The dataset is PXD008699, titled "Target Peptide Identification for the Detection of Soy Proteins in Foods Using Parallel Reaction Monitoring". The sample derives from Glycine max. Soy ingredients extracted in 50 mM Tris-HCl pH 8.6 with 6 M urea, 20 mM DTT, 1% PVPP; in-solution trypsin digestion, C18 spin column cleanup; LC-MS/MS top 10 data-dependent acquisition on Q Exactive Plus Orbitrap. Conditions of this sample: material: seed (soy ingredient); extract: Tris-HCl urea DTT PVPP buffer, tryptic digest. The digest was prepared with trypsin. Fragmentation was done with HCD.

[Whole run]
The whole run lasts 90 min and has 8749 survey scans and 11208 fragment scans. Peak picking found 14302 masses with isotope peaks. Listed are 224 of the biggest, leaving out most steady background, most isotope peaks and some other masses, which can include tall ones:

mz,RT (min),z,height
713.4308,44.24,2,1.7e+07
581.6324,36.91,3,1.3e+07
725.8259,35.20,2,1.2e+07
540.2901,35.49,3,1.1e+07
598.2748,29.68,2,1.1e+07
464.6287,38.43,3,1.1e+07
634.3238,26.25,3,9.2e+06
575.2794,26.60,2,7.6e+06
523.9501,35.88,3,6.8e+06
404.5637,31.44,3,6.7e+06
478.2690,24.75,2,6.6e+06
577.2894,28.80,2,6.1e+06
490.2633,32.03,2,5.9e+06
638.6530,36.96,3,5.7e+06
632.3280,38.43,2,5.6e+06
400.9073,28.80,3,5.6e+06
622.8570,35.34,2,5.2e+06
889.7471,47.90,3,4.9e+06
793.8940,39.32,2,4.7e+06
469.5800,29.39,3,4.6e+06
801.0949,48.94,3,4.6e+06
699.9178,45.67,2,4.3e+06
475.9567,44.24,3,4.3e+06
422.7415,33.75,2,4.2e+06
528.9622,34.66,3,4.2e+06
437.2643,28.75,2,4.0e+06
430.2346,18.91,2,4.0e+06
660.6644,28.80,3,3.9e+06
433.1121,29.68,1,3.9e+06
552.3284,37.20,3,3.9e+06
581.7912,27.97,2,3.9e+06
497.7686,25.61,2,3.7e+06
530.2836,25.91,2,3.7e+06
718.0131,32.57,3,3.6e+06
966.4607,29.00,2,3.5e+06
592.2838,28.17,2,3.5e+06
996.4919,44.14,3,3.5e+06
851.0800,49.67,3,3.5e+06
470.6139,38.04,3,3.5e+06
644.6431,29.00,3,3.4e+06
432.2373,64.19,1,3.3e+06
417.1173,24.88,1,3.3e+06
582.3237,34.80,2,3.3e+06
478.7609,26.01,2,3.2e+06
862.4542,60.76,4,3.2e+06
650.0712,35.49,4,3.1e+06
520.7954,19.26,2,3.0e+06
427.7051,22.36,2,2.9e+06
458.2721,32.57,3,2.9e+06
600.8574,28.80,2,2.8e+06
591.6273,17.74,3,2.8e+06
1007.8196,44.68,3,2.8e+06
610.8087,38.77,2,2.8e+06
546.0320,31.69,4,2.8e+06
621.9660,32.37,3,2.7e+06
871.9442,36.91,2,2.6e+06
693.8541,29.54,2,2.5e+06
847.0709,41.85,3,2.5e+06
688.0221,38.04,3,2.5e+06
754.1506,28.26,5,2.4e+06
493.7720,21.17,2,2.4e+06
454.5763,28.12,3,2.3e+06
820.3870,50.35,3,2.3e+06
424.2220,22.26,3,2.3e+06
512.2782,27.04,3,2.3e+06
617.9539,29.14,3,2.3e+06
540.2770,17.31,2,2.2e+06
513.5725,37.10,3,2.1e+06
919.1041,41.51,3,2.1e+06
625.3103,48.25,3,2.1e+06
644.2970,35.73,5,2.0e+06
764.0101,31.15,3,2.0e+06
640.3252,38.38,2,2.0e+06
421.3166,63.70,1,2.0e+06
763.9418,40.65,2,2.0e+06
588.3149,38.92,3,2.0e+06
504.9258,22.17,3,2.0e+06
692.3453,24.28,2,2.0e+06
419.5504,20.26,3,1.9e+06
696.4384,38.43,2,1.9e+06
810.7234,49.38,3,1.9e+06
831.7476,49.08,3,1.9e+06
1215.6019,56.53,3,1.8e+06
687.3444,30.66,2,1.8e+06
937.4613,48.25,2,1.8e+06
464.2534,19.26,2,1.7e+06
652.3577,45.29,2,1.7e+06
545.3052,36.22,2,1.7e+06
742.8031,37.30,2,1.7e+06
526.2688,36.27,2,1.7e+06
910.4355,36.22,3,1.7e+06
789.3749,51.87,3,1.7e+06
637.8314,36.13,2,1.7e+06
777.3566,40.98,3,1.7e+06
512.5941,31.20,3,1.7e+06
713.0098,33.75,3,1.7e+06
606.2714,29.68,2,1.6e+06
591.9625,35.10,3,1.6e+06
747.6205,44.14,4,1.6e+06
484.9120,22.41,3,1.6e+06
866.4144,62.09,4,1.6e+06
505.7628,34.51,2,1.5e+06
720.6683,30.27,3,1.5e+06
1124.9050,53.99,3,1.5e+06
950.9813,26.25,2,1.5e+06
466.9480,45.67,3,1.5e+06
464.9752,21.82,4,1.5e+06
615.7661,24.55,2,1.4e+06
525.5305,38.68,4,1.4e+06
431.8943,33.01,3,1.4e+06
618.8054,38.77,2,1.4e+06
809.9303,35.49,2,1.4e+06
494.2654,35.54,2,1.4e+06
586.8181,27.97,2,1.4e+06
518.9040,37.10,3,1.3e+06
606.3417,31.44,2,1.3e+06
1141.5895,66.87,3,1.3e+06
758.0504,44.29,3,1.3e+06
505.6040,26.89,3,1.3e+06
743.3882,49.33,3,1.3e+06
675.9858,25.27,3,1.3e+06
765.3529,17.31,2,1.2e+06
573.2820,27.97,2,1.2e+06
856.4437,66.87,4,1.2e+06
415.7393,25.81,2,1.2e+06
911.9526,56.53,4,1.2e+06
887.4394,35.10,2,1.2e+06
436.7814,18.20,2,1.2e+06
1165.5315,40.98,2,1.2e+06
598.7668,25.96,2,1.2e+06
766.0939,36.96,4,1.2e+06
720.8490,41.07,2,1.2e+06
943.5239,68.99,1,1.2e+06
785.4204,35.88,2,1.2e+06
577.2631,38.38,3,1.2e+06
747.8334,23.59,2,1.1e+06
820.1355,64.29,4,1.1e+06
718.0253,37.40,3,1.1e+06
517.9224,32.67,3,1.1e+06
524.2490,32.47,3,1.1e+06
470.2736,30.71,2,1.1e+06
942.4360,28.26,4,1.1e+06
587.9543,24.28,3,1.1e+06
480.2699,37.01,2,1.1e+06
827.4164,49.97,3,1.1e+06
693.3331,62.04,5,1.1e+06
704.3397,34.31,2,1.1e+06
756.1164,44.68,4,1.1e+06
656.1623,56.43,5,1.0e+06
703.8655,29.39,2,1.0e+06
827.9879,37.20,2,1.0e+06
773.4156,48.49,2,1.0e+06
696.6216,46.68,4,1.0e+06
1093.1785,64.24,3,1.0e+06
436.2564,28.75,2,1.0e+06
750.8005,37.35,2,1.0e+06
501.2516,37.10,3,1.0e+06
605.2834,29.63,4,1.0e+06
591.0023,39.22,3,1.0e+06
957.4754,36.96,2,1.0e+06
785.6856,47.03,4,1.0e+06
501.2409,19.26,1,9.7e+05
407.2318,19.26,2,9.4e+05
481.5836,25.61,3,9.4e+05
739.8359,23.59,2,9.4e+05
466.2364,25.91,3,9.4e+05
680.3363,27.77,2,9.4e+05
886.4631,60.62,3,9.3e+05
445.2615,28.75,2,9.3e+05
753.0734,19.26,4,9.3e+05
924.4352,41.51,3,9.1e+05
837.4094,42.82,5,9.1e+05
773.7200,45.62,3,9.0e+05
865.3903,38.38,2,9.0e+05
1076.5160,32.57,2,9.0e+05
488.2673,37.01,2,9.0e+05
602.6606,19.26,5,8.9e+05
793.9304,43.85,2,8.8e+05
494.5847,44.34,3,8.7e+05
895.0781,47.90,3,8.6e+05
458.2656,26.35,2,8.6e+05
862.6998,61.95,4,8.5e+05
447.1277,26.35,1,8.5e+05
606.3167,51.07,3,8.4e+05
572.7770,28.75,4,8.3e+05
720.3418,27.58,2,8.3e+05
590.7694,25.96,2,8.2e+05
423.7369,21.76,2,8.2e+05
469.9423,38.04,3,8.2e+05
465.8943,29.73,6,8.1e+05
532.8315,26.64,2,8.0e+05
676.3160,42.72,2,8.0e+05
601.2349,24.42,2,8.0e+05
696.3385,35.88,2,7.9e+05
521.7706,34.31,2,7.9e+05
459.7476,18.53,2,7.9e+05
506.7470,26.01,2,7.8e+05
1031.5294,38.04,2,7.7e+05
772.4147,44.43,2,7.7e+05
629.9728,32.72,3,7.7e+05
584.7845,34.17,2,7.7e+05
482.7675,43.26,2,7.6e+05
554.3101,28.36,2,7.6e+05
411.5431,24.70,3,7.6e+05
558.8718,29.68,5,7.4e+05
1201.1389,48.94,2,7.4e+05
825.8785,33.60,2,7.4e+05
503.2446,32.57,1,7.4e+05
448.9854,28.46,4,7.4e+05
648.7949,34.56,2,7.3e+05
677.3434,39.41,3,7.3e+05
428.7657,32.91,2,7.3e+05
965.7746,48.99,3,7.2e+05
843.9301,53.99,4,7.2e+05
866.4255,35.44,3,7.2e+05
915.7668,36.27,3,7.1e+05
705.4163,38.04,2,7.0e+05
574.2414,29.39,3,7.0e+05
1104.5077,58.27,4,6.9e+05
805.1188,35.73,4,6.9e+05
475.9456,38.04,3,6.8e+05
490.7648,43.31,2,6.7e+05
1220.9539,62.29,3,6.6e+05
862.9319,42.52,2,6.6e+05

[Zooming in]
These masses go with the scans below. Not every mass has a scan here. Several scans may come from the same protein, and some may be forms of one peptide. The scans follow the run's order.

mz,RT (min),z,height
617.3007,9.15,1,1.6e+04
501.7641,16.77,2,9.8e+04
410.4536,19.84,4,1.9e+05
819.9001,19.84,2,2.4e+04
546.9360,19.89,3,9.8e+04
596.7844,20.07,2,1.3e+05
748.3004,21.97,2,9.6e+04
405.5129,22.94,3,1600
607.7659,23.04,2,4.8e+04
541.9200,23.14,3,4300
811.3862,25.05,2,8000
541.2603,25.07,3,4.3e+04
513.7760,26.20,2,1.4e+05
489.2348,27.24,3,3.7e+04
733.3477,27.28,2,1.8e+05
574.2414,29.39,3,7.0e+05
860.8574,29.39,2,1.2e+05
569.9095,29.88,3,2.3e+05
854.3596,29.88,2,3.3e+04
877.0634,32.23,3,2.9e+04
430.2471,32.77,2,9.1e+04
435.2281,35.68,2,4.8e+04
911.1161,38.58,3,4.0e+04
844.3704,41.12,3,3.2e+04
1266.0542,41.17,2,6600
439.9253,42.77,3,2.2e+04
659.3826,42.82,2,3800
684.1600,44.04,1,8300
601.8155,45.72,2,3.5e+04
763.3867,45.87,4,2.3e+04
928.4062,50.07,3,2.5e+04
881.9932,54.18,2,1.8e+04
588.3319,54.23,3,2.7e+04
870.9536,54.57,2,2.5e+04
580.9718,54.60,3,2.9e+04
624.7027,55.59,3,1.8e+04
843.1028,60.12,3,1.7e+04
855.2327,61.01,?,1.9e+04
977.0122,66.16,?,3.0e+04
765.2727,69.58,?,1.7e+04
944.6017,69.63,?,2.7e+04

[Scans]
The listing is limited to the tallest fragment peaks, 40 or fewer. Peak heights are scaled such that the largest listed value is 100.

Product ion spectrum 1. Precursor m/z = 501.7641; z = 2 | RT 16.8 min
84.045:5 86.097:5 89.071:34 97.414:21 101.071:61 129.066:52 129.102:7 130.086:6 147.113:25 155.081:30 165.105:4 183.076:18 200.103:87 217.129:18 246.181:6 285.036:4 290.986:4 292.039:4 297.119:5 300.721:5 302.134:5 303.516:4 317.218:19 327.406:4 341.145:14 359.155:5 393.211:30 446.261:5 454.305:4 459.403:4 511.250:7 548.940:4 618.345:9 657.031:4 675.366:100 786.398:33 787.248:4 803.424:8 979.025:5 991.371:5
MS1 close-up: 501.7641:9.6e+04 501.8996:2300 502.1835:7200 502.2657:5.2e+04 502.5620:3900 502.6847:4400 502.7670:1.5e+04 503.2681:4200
Candidate: GAAQGATEAVK, 99%
Peaks accounted for:
84.05  Imm-E-H2O
101.07  a2
129.07  b2
129.10  y1-H2O
130.09  y1-NH3
147.11  y1
200.10  b3
246.18  y2
302.13  int. ATE
317.22  y3
359.16  int. GATE
393.21  y8-H2O^2
446.26  y4
618.35  y6
675.37  y7
786.40  y8-NH3
803.42  y8

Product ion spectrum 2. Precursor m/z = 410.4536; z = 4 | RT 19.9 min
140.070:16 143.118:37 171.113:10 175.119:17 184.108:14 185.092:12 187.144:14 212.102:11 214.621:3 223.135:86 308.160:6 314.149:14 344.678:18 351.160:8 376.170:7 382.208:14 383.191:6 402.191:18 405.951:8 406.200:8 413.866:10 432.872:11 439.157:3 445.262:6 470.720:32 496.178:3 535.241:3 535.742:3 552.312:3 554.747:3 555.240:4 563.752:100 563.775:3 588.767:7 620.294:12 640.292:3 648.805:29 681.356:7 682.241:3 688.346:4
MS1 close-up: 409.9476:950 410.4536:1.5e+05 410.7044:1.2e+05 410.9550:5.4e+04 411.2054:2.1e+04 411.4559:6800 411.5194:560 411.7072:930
Candidate: QTLGLGEHDQDNRR, 99%
Peaks accounted for:
143.12  int. LG-CO
171.11  int. LG
175.12  y1
212.10  b2-H2O
214.62  y3-NH3^2
223.14  y3^2
314.15  y7^3
344.68  y5^2
376.17  y9^3
382.21  b4-H2O
383.19  b4-NH3
402.19  y6^2
405.95  parent-H2O^4
406.20  parent-NH3^4
413.87  y10^3
432.87  y11^3
439.16  int. GEHD
445.26  y3
470.72  y7^2
496.18  int. HDQD
535.24  y8^2
535.74  y8^2 M+1
552.31  b6-H2O
554.75  y9-H2O^2
555.24  y9-NH3^2
563.75  y9^2
588.77  b11-H2O^2
620.29  y10^2
640.29  y11-NH3^2
648.81  y11^2
681.36  b7-H2O
688.35  y5

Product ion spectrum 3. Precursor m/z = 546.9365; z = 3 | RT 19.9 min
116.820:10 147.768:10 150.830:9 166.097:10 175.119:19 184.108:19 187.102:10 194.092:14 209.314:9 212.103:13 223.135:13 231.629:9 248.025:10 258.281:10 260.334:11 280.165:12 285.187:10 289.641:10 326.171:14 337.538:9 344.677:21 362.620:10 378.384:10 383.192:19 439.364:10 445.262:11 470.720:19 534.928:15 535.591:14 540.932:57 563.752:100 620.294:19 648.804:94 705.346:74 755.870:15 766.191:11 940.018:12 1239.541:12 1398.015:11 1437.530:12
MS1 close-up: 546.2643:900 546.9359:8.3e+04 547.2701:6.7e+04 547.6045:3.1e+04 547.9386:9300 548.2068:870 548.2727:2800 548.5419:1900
The same neutral mass as scan 2, at another charge and at about the same time. Shared peaks include that scan's y1, y3, y3^2, y5^2, y7^2, y9^2, y10^2 and y11^2.
Candidate: QTLGLGEHDQDNRR, 99%
Peaks accounted for:
175.12  y1
212.10  b2-H2O
223.14  y3^2
326.17  b3-NH3
344.68  y5^2
383.19  b4-NH3
445.26  y3
470.72  y7^2
540.93  parent-H2O^3
563.75  y9^2
620.29  y10^2
648.80  y11^2
705.35  y12^2
755.87  y13^2

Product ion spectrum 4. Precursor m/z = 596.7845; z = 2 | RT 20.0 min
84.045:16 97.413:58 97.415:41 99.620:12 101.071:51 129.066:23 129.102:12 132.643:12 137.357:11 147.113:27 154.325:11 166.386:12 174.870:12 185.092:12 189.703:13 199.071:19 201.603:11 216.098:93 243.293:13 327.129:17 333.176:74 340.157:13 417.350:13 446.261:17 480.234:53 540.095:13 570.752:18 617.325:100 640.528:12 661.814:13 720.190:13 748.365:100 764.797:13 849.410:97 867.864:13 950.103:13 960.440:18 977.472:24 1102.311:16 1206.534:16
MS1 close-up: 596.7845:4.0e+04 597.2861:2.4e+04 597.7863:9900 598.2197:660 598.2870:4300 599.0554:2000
Candidate: TNQTMGNIGEK, 99%
Peaks accounted for:
84.05  Imm-E-H2O
101.07  Imm-Q
129.10  y1-H2O
147.11  y1
199.07  b2-NH3
216.10  b2
327.13  b3-NH3
333.18  y3
446.26  y4
480.23  y9-H2O^2
617.33  y6
748.37  y7
849.41  y8
960.44  y9-NH3
977.47  y9

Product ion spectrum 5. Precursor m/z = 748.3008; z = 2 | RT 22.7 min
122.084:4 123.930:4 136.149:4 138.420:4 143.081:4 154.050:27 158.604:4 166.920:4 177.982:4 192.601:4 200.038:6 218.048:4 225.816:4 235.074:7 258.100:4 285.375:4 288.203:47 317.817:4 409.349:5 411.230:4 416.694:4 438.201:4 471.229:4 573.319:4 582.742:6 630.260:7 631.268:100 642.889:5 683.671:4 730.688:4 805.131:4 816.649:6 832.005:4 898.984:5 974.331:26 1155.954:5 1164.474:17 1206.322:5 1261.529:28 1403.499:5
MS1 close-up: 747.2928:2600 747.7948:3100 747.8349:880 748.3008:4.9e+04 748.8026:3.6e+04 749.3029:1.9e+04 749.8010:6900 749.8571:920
Candidate: SM(+15.99)PPQC(+57.02)SC(+57.02)EDIR, 90%
Peaks accounted for:
235.07  b2
288.20  y2
582.74  y9^2
631.27  y10^2
1164.47  y9
1261.53  y10

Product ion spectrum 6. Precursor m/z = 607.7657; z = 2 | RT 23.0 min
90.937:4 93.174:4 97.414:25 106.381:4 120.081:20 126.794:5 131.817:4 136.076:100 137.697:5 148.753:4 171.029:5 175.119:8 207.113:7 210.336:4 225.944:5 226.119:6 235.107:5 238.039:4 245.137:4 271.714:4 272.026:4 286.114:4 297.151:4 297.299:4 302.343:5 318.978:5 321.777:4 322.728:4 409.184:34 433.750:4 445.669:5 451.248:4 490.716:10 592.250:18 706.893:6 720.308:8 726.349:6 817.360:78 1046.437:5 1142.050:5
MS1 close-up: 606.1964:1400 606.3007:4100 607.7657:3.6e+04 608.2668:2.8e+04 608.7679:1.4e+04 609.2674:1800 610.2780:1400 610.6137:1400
Candidate: FSYPQQC(+57.02)ER, 99%
Peaks accounted for:
120.08  Imm-F
136.08  Imm-Y
175.12  y1
207.11  a2
226.12  int. PQ
235.11  b2
409.18  y6^2
490.72  y7^2
592.25  y4
720.31  y5
817.36  y6

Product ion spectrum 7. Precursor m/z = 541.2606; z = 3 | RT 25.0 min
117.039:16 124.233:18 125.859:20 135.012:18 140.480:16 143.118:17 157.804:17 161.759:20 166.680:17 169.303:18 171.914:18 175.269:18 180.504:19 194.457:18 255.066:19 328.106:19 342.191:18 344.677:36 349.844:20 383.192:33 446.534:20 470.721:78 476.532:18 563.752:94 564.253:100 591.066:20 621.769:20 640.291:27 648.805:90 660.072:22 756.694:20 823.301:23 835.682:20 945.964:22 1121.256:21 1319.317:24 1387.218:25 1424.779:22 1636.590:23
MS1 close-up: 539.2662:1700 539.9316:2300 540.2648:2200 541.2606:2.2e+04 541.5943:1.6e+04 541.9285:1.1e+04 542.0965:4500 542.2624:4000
Against scan 2, the neutral mass is about 17.03 Da lighter. Recurring here: that scan's y5^2, y7^2, y9^2 and y11^2.
Candidate: (-17.03)-QTLGLGEHDQDNRR, 90%
Peaks accounted for:
344.68  y5^2
383.19  b4
470.72  y7^2
563.75  y9^2
564.25  y9^2 M+1
640.29  y11-NH3^2
648.81  y11^2

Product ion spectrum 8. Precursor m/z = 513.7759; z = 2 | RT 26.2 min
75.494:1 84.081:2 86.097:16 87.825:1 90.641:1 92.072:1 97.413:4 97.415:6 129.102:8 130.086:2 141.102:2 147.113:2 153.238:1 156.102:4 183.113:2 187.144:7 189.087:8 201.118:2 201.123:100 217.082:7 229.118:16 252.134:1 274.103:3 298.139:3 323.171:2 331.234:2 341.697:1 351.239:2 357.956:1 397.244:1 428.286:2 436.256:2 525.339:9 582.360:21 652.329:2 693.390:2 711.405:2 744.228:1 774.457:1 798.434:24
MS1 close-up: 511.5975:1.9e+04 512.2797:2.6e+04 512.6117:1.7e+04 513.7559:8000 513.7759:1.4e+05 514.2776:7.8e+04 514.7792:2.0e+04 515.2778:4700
Candidate: DISEGPPAIK, 99%
Peaks accounted for:
84.08  Imm-K-NH3
86.10  Imm-L/I
129.10  y1-H2O
130.09  y1-NH3
147.11  y1
189.09  int. SE-CO
201.12  a2
217.08  int. SE
229.12  b2
252.13  int. GPP
274.10  int. SEG
298.14  b3-H2O
323.17  int. GPPA
331.23  y3
428.29  y4
525.34  y5
582.36  y6
693.39  y7-H2O
711.41  y7
798.43  y8

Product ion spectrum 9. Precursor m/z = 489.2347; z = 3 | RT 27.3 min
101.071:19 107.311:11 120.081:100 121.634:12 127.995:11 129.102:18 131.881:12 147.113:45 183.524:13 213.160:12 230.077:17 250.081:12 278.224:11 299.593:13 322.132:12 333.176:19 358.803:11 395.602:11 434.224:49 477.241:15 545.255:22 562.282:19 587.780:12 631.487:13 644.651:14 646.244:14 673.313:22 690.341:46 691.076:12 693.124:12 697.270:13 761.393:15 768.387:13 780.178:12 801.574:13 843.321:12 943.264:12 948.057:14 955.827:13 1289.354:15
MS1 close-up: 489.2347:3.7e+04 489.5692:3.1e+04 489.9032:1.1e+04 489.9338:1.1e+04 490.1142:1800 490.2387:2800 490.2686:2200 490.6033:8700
Candidate: DNTQGFLQQTGEK, 99%
Peaks accounted for:
101.07  Imm-Q
120.08  Imm-F
129.10  y1-H2O
147.11  y1
230.08  b2
333.18  y3
434.22  y4
545.26  y5-NH3
562.28  y5
646.24  b6-NH3
673.31  y6-NH3
690.34  y6

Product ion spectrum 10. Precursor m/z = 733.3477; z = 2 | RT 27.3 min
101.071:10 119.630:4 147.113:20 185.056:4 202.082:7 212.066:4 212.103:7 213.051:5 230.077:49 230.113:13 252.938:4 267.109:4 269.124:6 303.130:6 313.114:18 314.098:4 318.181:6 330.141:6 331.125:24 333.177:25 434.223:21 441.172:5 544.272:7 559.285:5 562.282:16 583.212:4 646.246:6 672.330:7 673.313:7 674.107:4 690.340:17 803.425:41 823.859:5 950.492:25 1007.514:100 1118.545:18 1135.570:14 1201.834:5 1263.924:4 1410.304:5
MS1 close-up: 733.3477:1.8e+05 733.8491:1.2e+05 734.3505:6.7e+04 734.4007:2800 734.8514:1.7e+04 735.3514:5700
Same neutral mass as scan 9, in a different charge state and at about the same time. Shared peaks include scan 9's b2, y1, y3, y4, y5 and y6.
Candidate: DNTQGFLQQTGEK, 99%
Peaks accounted for:
101.07  Imm-Q
147.11  y1
202.08  a2
212.07  b2-H2O
212.10  int. TQ-H2O
213.05  b2-NH3
230.08  b2
230.11  int. TQ
303.13  a3
313.11  b3-H2O
314.10  b3-NH3
318.18  int. GFL
331.13  b3
333.18  y3
434.22  y4
441.17  b4-H2O
544.27  y5-H2O
559.29  y10-H2O^2
562.28  y5
646.25  b6-NH3
672.33  y6-H2O
673.31  y6-NH3
690.34  y6
803.43  y7
950.49  y8
1007.51  y9
1118.55  y10-NH3
1135.57  y10

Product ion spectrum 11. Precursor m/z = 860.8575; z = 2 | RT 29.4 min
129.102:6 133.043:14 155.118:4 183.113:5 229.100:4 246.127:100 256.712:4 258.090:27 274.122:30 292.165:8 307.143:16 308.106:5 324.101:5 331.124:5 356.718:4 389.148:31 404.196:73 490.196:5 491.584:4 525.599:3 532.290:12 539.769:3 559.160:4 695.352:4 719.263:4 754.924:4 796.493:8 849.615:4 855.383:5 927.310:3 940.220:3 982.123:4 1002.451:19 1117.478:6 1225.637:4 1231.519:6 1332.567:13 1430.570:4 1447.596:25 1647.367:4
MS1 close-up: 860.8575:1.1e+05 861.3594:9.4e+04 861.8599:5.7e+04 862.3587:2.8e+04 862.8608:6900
Candidate: C(+57.02)LDTNDFC(+57.02)YKPC(+57.02)K, 99%
Peaks accounted for:
129.10  y1-H2O
133.04  a1
246.13  a2
258.09  int. PC(+57.02)
274.12  b2
292.17  int. YK
307.14  y2
308.11  int. FC(+57.02)
324.10  int. C(+57.02)Y
331.12  int. DTN
389.15  b3
404.20  y3
490.20  b4
532.29  y4
695.35  y5
719.26  b6
855.38  y6
1002.45  y7
1117.48  y8
1231.52  y9
1332.57  y10
1430.57  y11-NH3
1447.60  y11

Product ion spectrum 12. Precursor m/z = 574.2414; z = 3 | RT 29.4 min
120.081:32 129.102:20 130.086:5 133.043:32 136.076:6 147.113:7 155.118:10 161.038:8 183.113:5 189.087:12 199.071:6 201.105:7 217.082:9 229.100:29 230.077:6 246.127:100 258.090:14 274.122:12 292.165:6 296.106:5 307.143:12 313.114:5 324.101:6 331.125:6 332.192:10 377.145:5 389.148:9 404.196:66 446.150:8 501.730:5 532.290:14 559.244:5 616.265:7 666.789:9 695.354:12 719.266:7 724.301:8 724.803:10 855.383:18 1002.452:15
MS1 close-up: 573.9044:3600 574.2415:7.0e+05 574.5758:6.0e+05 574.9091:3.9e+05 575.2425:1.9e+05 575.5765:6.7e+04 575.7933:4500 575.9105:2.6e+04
Same neutral mass as scan 11, in a different charge state and at about the same time. Recurring here: scan 11's b3, b6, y2, y3, y4, y5, y6 and y7.
Candidate: C(+57.02)LDTNDFC(+57.02)YKPC(+57.02)K, 99%
Peaks accounted for:
120.08  Imm-F
129.10  y1-H2O
130.09  y1-NH3
133.04  a1
136.08  Imm-Y
147.11  y1
189.09  int. DT-CO
199.07  int. DT-H2O
217.08  int. DT
230.08  int. ND
246.13  a2
258.09  int. PC(+57.02)
274.12  b2
292.17  int. YK
296.11  int. C(+57.02)Y-CO
307.14  y2
313.11  int. DTN-H2O
324.10  int. C(+57.02)Y
331.13  int. DTN
377.15  int. NDF
389.15  b3
404.20  y3
446.15  int. DTND
501.73  y7^2
532.29  y4
559.24  y8^2
616.27  y9^2
666.79  y10^2
695.35  y5
719.27  b6
724.30  y11^2
724.80  y11^2 M+1
855.38  y6
1002.45  y7

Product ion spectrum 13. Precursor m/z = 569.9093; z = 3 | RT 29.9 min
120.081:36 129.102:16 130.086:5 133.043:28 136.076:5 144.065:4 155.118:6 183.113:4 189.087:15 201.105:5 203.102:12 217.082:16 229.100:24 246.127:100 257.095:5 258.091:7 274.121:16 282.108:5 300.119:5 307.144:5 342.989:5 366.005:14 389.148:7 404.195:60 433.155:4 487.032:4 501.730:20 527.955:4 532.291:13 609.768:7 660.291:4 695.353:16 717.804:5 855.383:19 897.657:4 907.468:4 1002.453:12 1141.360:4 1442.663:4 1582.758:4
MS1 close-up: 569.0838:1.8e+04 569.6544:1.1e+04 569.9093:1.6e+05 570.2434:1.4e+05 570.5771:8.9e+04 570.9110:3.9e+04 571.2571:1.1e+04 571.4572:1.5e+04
Candidate: C(+57.02)LDTTDFC(+57.02)YKPC(+57.02)K, 99%
Peaks accounted for:
120.08  Imm-F
129.10  y1-H2O
130.09  y1-NH3
133.04  a1
136.08  Imm-Y
189.09  int. DT-CO
203.10  int. TT
217.08  int. DT
246.13  a2
258.09  int. PC(+57.02)
274.12  b2
307.14  y2
389.15  b3
404.20  y3
433.16  int. DTTD
501.73  y7^2
532.29  y4
609.77  y9^2
660.29  y10^2
695.35  y5
717.80  y11^2
855.38  y6
1002.45  y7

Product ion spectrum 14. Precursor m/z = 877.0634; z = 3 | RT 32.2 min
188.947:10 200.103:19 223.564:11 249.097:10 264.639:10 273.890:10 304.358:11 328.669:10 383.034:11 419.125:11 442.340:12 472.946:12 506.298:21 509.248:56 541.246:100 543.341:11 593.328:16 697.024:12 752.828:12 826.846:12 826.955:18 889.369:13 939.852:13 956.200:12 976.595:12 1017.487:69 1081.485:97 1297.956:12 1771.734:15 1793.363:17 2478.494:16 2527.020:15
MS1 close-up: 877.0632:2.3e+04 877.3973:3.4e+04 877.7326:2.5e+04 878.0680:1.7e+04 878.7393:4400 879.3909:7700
Candidate: AQSDESVKESSTEGLPM(+15.99)EDSPYVK, 60%; else something else, 40%
Peaks accounted for:
200.10  b2
506.30  y4
509.25  y9-CH4SO^2
541.25  y9^2
593.33  y5
1017.49  y9-CH4SO
1081.49  y9

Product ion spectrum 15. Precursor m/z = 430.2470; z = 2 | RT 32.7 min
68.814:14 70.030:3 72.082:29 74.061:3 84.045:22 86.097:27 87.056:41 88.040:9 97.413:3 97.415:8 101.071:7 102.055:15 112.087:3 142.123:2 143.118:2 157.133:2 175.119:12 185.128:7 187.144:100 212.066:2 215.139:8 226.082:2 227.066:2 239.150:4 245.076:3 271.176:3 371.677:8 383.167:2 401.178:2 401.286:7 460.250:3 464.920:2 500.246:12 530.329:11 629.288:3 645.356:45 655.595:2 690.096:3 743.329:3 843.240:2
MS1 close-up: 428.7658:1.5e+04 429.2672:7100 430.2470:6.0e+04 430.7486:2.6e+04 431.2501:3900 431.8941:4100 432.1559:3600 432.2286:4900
Candidate: TIDELLR, 98%
Peaks accounted for:
74.06  a1
84.05  Imm-E-H2O
86.10  Imm-L/I
88.04  Imm-D
102.06  Imm-E
112.09  Imm-R-NH3
175.12  y1
187.14  a2
215.14  b2
227.07  int. DE-H2O
245.08  int. DE
271.18  y2-NH3
401.29  y3
530.33  y4
645.36  y5

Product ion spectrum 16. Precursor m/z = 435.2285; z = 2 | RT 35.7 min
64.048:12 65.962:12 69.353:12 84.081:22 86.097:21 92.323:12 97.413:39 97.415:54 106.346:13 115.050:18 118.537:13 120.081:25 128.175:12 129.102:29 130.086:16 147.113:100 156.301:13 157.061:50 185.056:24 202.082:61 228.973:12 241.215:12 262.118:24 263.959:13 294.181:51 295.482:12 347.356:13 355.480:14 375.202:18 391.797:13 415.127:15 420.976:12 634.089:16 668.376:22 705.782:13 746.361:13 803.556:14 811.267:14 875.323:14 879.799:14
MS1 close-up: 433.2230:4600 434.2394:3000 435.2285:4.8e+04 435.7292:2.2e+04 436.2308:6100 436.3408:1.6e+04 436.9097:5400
Candidate: SNFNIFK, 30%; else something else, 70%
Peaks accounted for:
84.08  Imm-K-NH3
86.10  Imm-L/I
120.08  Imm-F
129.10  y1-H2O
130.09  y1-NH3
147.11  y1
185.06  b2-NH3
202.08  b2
294.18  y2
375.20  int. FNI
668.38  y5

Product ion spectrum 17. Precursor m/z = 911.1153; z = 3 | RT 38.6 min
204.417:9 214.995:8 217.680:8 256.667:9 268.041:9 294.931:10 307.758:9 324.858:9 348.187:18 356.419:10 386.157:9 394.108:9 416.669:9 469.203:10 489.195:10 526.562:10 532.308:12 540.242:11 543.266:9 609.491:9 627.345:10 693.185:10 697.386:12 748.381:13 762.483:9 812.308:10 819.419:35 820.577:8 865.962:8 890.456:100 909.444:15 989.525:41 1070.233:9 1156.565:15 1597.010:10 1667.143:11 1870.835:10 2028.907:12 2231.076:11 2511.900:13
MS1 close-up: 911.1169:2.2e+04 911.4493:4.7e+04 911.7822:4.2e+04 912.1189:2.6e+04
Candidate: GAGATEAPTLSGAAVSSDAQVAATDAINSK, 60%; else something else, 40%
Peaks accounted for:
348.19  y3
469.20  b6-H2O
532.31  y5
540.24  b7-H2O
748.38  y7
819.42  y8
890.46  y9
989.53  y10

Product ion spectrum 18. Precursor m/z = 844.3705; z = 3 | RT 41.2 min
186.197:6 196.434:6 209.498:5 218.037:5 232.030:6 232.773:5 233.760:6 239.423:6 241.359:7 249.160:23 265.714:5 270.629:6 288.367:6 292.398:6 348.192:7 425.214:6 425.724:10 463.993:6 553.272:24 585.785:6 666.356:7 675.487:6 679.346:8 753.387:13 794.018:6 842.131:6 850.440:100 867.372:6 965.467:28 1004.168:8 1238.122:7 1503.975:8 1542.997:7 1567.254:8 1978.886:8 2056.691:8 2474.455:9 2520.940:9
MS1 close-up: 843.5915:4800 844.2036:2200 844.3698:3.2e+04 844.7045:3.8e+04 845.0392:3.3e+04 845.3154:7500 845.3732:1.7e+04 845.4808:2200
Candidate: IYAM(+15.99)FTNTDDNTYDPSIGAYSR, 90%
Peaks accounted for:
249.16  a2
348.19  b3
425.21  y3
425.72  y8^2
553.27  y5
666.36  y6
679.35  b6-CH4SO
753.39  y7
850.44  y8
965.47  y9

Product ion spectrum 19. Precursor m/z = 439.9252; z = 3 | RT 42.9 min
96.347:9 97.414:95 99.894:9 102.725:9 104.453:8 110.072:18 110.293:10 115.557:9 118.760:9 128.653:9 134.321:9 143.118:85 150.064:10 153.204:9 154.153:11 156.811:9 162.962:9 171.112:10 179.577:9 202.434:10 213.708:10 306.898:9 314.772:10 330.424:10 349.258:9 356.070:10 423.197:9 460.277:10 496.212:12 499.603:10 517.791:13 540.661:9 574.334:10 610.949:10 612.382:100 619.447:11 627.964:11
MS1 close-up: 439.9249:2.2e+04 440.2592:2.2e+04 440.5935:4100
Candidate: GLLDLGHPLLNR, 90%
Peaks accounted for:
110.07  Imm-H
143.12  a2
171.11  b2
423.20  int. DLGH
460.28  y8^2
517.79  y9^2
574.33  y10^2
612.38  y5

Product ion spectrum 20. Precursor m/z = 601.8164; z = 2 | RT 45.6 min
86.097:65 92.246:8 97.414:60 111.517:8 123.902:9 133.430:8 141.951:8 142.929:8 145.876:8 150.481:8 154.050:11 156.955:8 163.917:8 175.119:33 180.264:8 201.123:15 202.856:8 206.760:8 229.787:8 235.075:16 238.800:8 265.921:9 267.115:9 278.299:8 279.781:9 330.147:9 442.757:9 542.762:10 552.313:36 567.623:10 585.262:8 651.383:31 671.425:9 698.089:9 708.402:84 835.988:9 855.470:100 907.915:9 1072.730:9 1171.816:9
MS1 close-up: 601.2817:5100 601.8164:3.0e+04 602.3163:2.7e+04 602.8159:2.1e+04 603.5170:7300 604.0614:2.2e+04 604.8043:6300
Candidate: LSM(+15.99)FGVTYLR, 99%
Peaks accounted for:
86.10  Imm-L/I
175.12  y1
201.12  b2
235.08  int. SM(+15.99)
330.15  b3-H2O
552.31  y4
651.38  y5
708.40  y6
855.47  y7

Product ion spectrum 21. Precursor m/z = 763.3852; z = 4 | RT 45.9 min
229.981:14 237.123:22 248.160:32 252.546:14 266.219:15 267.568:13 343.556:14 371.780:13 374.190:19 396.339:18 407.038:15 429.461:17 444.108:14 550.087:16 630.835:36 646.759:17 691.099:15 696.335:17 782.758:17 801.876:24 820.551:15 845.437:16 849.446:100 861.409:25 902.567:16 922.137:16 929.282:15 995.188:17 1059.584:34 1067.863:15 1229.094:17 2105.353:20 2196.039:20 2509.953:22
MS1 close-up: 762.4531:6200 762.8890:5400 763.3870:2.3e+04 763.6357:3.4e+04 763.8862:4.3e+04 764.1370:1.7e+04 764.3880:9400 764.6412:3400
Candidate: KLETYNIFEHDPDFKNPIGWSTAVTK, 60%; else something else, 40%
Peaks accounted for:
248.16  y2
801.88  b13^2
845.44  b7-NH3
849.45  y8
1059.58  y10

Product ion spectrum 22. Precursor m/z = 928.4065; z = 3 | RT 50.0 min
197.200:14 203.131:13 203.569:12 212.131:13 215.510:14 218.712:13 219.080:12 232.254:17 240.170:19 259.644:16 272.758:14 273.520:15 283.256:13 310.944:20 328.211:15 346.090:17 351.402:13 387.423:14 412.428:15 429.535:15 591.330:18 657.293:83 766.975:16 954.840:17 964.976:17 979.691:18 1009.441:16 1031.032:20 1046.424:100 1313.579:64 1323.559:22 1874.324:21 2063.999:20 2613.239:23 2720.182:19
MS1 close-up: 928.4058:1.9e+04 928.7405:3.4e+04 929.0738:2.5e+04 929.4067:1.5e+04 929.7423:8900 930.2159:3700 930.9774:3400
Candidate: YPSYPQSQGWEFPGIGEFQC(+57.02)YDK, 60%; else something else, 40%
Peaks accounted for:
657.29  y11^2
1046.42  y8
1313.58  y11
1323.56  b11

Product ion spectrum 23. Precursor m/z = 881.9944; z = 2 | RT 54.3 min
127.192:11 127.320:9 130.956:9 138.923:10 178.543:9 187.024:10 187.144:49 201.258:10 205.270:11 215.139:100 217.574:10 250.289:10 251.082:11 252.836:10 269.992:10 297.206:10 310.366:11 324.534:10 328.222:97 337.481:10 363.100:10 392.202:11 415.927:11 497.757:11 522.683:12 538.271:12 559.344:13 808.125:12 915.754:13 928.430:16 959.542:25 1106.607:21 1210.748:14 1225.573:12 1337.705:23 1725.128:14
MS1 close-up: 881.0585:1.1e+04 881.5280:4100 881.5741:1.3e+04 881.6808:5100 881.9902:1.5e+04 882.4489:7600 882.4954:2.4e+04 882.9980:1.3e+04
Candidate: TLLVTEFGEITAIDIK, 90%
Peaks accounted for:
187.14  a2
215.14  b2
328.22  b3
559.34  y5
959.54  y9
1106.61  y10

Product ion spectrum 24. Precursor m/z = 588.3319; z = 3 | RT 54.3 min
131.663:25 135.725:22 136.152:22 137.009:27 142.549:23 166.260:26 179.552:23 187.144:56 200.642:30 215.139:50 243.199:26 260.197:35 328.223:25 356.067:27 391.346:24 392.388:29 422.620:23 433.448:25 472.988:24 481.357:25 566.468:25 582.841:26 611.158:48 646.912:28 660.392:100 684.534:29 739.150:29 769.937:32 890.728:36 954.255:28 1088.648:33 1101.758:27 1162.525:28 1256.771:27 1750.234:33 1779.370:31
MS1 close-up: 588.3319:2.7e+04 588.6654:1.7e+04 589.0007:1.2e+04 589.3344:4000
Candidate: TLLVTEFGEITAIDIK, 90%
Peaks accounted for:
187.14  a2
215.14  b2
260.20  y2
328.22  b3
660.39  y6

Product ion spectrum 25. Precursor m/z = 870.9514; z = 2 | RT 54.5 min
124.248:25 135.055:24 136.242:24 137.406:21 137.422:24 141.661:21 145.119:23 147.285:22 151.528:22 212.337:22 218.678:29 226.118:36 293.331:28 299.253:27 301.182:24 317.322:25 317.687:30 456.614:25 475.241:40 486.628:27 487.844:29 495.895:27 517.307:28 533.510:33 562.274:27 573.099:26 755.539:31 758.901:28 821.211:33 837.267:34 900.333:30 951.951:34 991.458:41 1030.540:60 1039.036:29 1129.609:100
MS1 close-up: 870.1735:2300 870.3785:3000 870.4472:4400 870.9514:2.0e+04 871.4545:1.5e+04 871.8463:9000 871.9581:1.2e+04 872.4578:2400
Candidate: SGPQELVQQVLSGGWR, 90%
Peaks accounted for:
475.24  y4
562.27  y5
1030.54  y9
1129.61  y10

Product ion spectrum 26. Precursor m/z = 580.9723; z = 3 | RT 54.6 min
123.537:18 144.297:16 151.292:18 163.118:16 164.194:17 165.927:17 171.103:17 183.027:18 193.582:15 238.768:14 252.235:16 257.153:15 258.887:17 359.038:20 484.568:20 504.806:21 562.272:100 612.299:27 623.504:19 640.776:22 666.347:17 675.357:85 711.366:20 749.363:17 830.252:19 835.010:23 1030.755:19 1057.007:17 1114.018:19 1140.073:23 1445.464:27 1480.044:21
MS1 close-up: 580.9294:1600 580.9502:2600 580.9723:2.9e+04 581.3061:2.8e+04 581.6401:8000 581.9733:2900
Candidate: SGPQELVQQVLSGGWR, 90%
Peaks accounted for:
562.27  y5
612.30  b6
675.36  y6
711.37  b7

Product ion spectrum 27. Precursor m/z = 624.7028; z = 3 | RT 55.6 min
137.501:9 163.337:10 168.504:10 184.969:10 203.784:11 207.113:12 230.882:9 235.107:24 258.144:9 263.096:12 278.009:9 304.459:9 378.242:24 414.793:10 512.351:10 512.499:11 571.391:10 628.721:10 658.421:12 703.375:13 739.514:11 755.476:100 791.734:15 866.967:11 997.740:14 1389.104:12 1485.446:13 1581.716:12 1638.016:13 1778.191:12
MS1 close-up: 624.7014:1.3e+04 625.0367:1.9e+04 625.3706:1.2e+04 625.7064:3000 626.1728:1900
Candidate: YAVVSAIAASAIPSLVLAR, 60%; else something else, 40%
Peaks accounted for:
207.11  a2
235.11  b2
258.14  int. VSA
378.24  y7^2
571.39  y5
658.42  y6
755.48  y7

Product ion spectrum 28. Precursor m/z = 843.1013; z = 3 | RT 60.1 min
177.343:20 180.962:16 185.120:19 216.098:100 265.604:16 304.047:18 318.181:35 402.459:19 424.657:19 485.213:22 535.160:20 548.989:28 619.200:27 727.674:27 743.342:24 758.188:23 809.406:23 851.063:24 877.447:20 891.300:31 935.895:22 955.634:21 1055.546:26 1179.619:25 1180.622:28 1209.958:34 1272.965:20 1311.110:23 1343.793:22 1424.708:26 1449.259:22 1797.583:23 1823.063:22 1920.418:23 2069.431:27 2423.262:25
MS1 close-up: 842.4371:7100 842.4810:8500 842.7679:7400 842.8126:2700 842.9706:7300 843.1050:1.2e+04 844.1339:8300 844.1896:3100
Candidate: TNIGFLMVNLNMGSILGPHWNAK, 60%; else something else, 40%
Peaks accounted for:
216.10  b2
809.41  y7
1179.62  y11
1180.62  y11 M+1
1424.71  y13

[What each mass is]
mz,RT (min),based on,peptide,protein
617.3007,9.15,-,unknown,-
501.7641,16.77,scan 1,GAAQGATEAVK,PM30
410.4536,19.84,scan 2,QTLGLGEHDQDNRR,PM30
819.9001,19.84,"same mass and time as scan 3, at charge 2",QTLGLGEHDQDNRR,PM30
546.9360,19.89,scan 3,QTLGLGEHDQDNRR,PM30
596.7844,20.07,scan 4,TNQTMGNIGEK,PM30
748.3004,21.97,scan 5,SM(+15.99)PPQC(+57.02)SC(+57.02)EDIR,Bowman-Birk type proteinase inhibitor D-II (P01064)
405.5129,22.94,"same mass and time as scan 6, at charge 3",FSYPQQC(+57.02)ER,Uncharacterized protein (I1KYW3)
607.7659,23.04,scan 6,FSYPQQC(+57.02)ER,Uncharacterized protein (I1KYW3)
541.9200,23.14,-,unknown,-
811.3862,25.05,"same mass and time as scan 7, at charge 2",(-17.03)-QTLGLGEHDQDNRR,PM30
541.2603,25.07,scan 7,(-17.03)-QTLGLGEHDQDNRR,PM30
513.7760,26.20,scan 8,DISEGPPAIK,Uncharacterized protein (I1KYW3)
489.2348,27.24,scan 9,DNTQGFLQQTGEK,PM30
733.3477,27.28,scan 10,DNTQGFLQQTGEK,PM30
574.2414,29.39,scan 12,C(+57.02)LDTNDFC(+57.02)YKPC(+57.02)K,Bowman-Birk type proteinase inhibitor D-II (P01064)
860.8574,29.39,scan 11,C(+57.02)LDTNDFC(+57.02)YKPC(+57.02)K,Bowman-Birk type proteinase inhibitor D-II (P01064)
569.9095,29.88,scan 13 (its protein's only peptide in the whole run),C(+57.02)LDTTDFC(+57.02)YKPC(+57.02)K,Bowman-Birk type proteinase inhibitor C-II (P01063) (rests on one peptide)
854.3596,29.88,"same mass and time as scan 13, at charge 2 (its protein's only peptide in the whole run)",C(+57.02)LDTTDFC(+57.02)YKPC(+57.02)K,Bowman-Birk type proteinase inhibitor C-II (P01063) (rests on one peptide)
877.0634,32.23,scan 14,AQSDESVKESSTEGLPM(+15.99)EDSPYVK (uncertain),"PM21, if the peptide is right"
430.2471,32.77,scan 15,TIDELLR,Cupin type-1 domain-containing protein (I1LHP6)
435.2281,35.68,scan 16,SNFNIFK (only a guess),"BMY1, if the peptide is right"
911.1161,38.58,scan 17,GAGATEAPTLSGAAVSSDAQVAATDAINSK (uncertain),"PM21, if the peptide is right"
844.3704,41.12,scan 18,IYAM(+15.99)FTNTDDNTYDPSIGAYSR,Cupin type-1 domain-containing protein (I1LHP6)
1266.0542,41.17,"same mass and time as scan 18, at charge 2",IYAM(+15.99)FTNTDDNTYDPSIGAYSR,Cupin type-1 domain-containing protein (I1LHP6)
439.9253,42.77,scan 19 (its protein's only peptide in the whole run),GLLDLGHPLLNR,Uncharacterized protein (C6SWV4) (rests on one peptide)
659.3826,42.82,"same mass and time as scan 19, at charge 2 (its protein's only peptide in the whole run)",GLLDLGHPLLNR,Uncharacterized protein (C6SWV4) (rests on one peptide)
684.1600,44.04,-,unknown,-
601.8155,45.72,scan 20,LSM(+15.99)FGVTYLR,BMY1
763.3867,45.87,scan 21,KLETYNIFEHDPDFKNPIGWSTAVTK (uncertain),"Cupin type-1 domain-containing protein (I1LHP6), if the peptide is right"
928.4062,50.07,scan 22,YPSYPQSQGWEFPGIGEFQC(+57.02)YDK (uncertain),"a variant or close relative of BMY1, if the peptide is right"
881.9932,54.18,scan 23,TLLVTEFGEITAIDIK,Cupin type-1 domain-containing protein (I1LHP6)
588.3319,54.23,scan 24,TLLVTEFGEITAIDIK,Cupin type-1 domain-containing protein (I1LHP6)
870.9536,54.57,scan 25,SGPQELVQQVLSGGWR,BMY1
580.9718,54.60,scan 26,SGPQELVQQVLSGGWR,BMY1
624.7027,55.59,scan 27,YAVVSAIAASAIPSLVLAR (uncertain),"Large ribosomal subunit protein uL4 C-terminal domain-containing protein (I1LZ03), if the peptide is right"
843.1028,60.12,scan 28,TNIGFLMVNLNMGSILGPHWNAK (uncertain),"Cupin type-1 domain-containing protein (I1LHP6), if the peptide is right"
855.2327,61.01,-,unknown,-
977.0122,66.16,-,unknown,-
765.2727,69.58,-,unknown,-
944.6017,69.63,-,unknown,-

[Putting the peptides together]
- Scans 1, 2, 3, 4, 7, 9 and 10: 4 peptides of Seed maturation protein PM30 (PM30, Q9XET0). These scans cover residues 21-31, 99-111 and 114-138 of its 140 residues.
- Scans 5, 11 and 12: 2 peptides of Bowman-Birk type proteinase inhibitor D-II (P01064). These scans cover residues 33-44 and 67-79 of its 83 residues.
- Scans 6 and 8: 2 peptides of Uncharacterized protein (LOC100798239, I1KYW3). These scans cover residues 102-110 and 120-129 of its 203 residues.
- Scans 15, 18, 23 and 24: 3 peptides of Cupin type-1 domain-containing protein (LOC100813415, I1LHP6). These scans cover residues 50-65, 148-169 and 393-399 of its 696 residues. Scans 21 and 28 may belong here too.
- Scans 20, 25 and 26: 2 peptides of Beta-amylase (BMY1, P10538). These scans cover residues 358-373 and 412-421 of its 496 residues. Scans 16 and 22 may belong here too.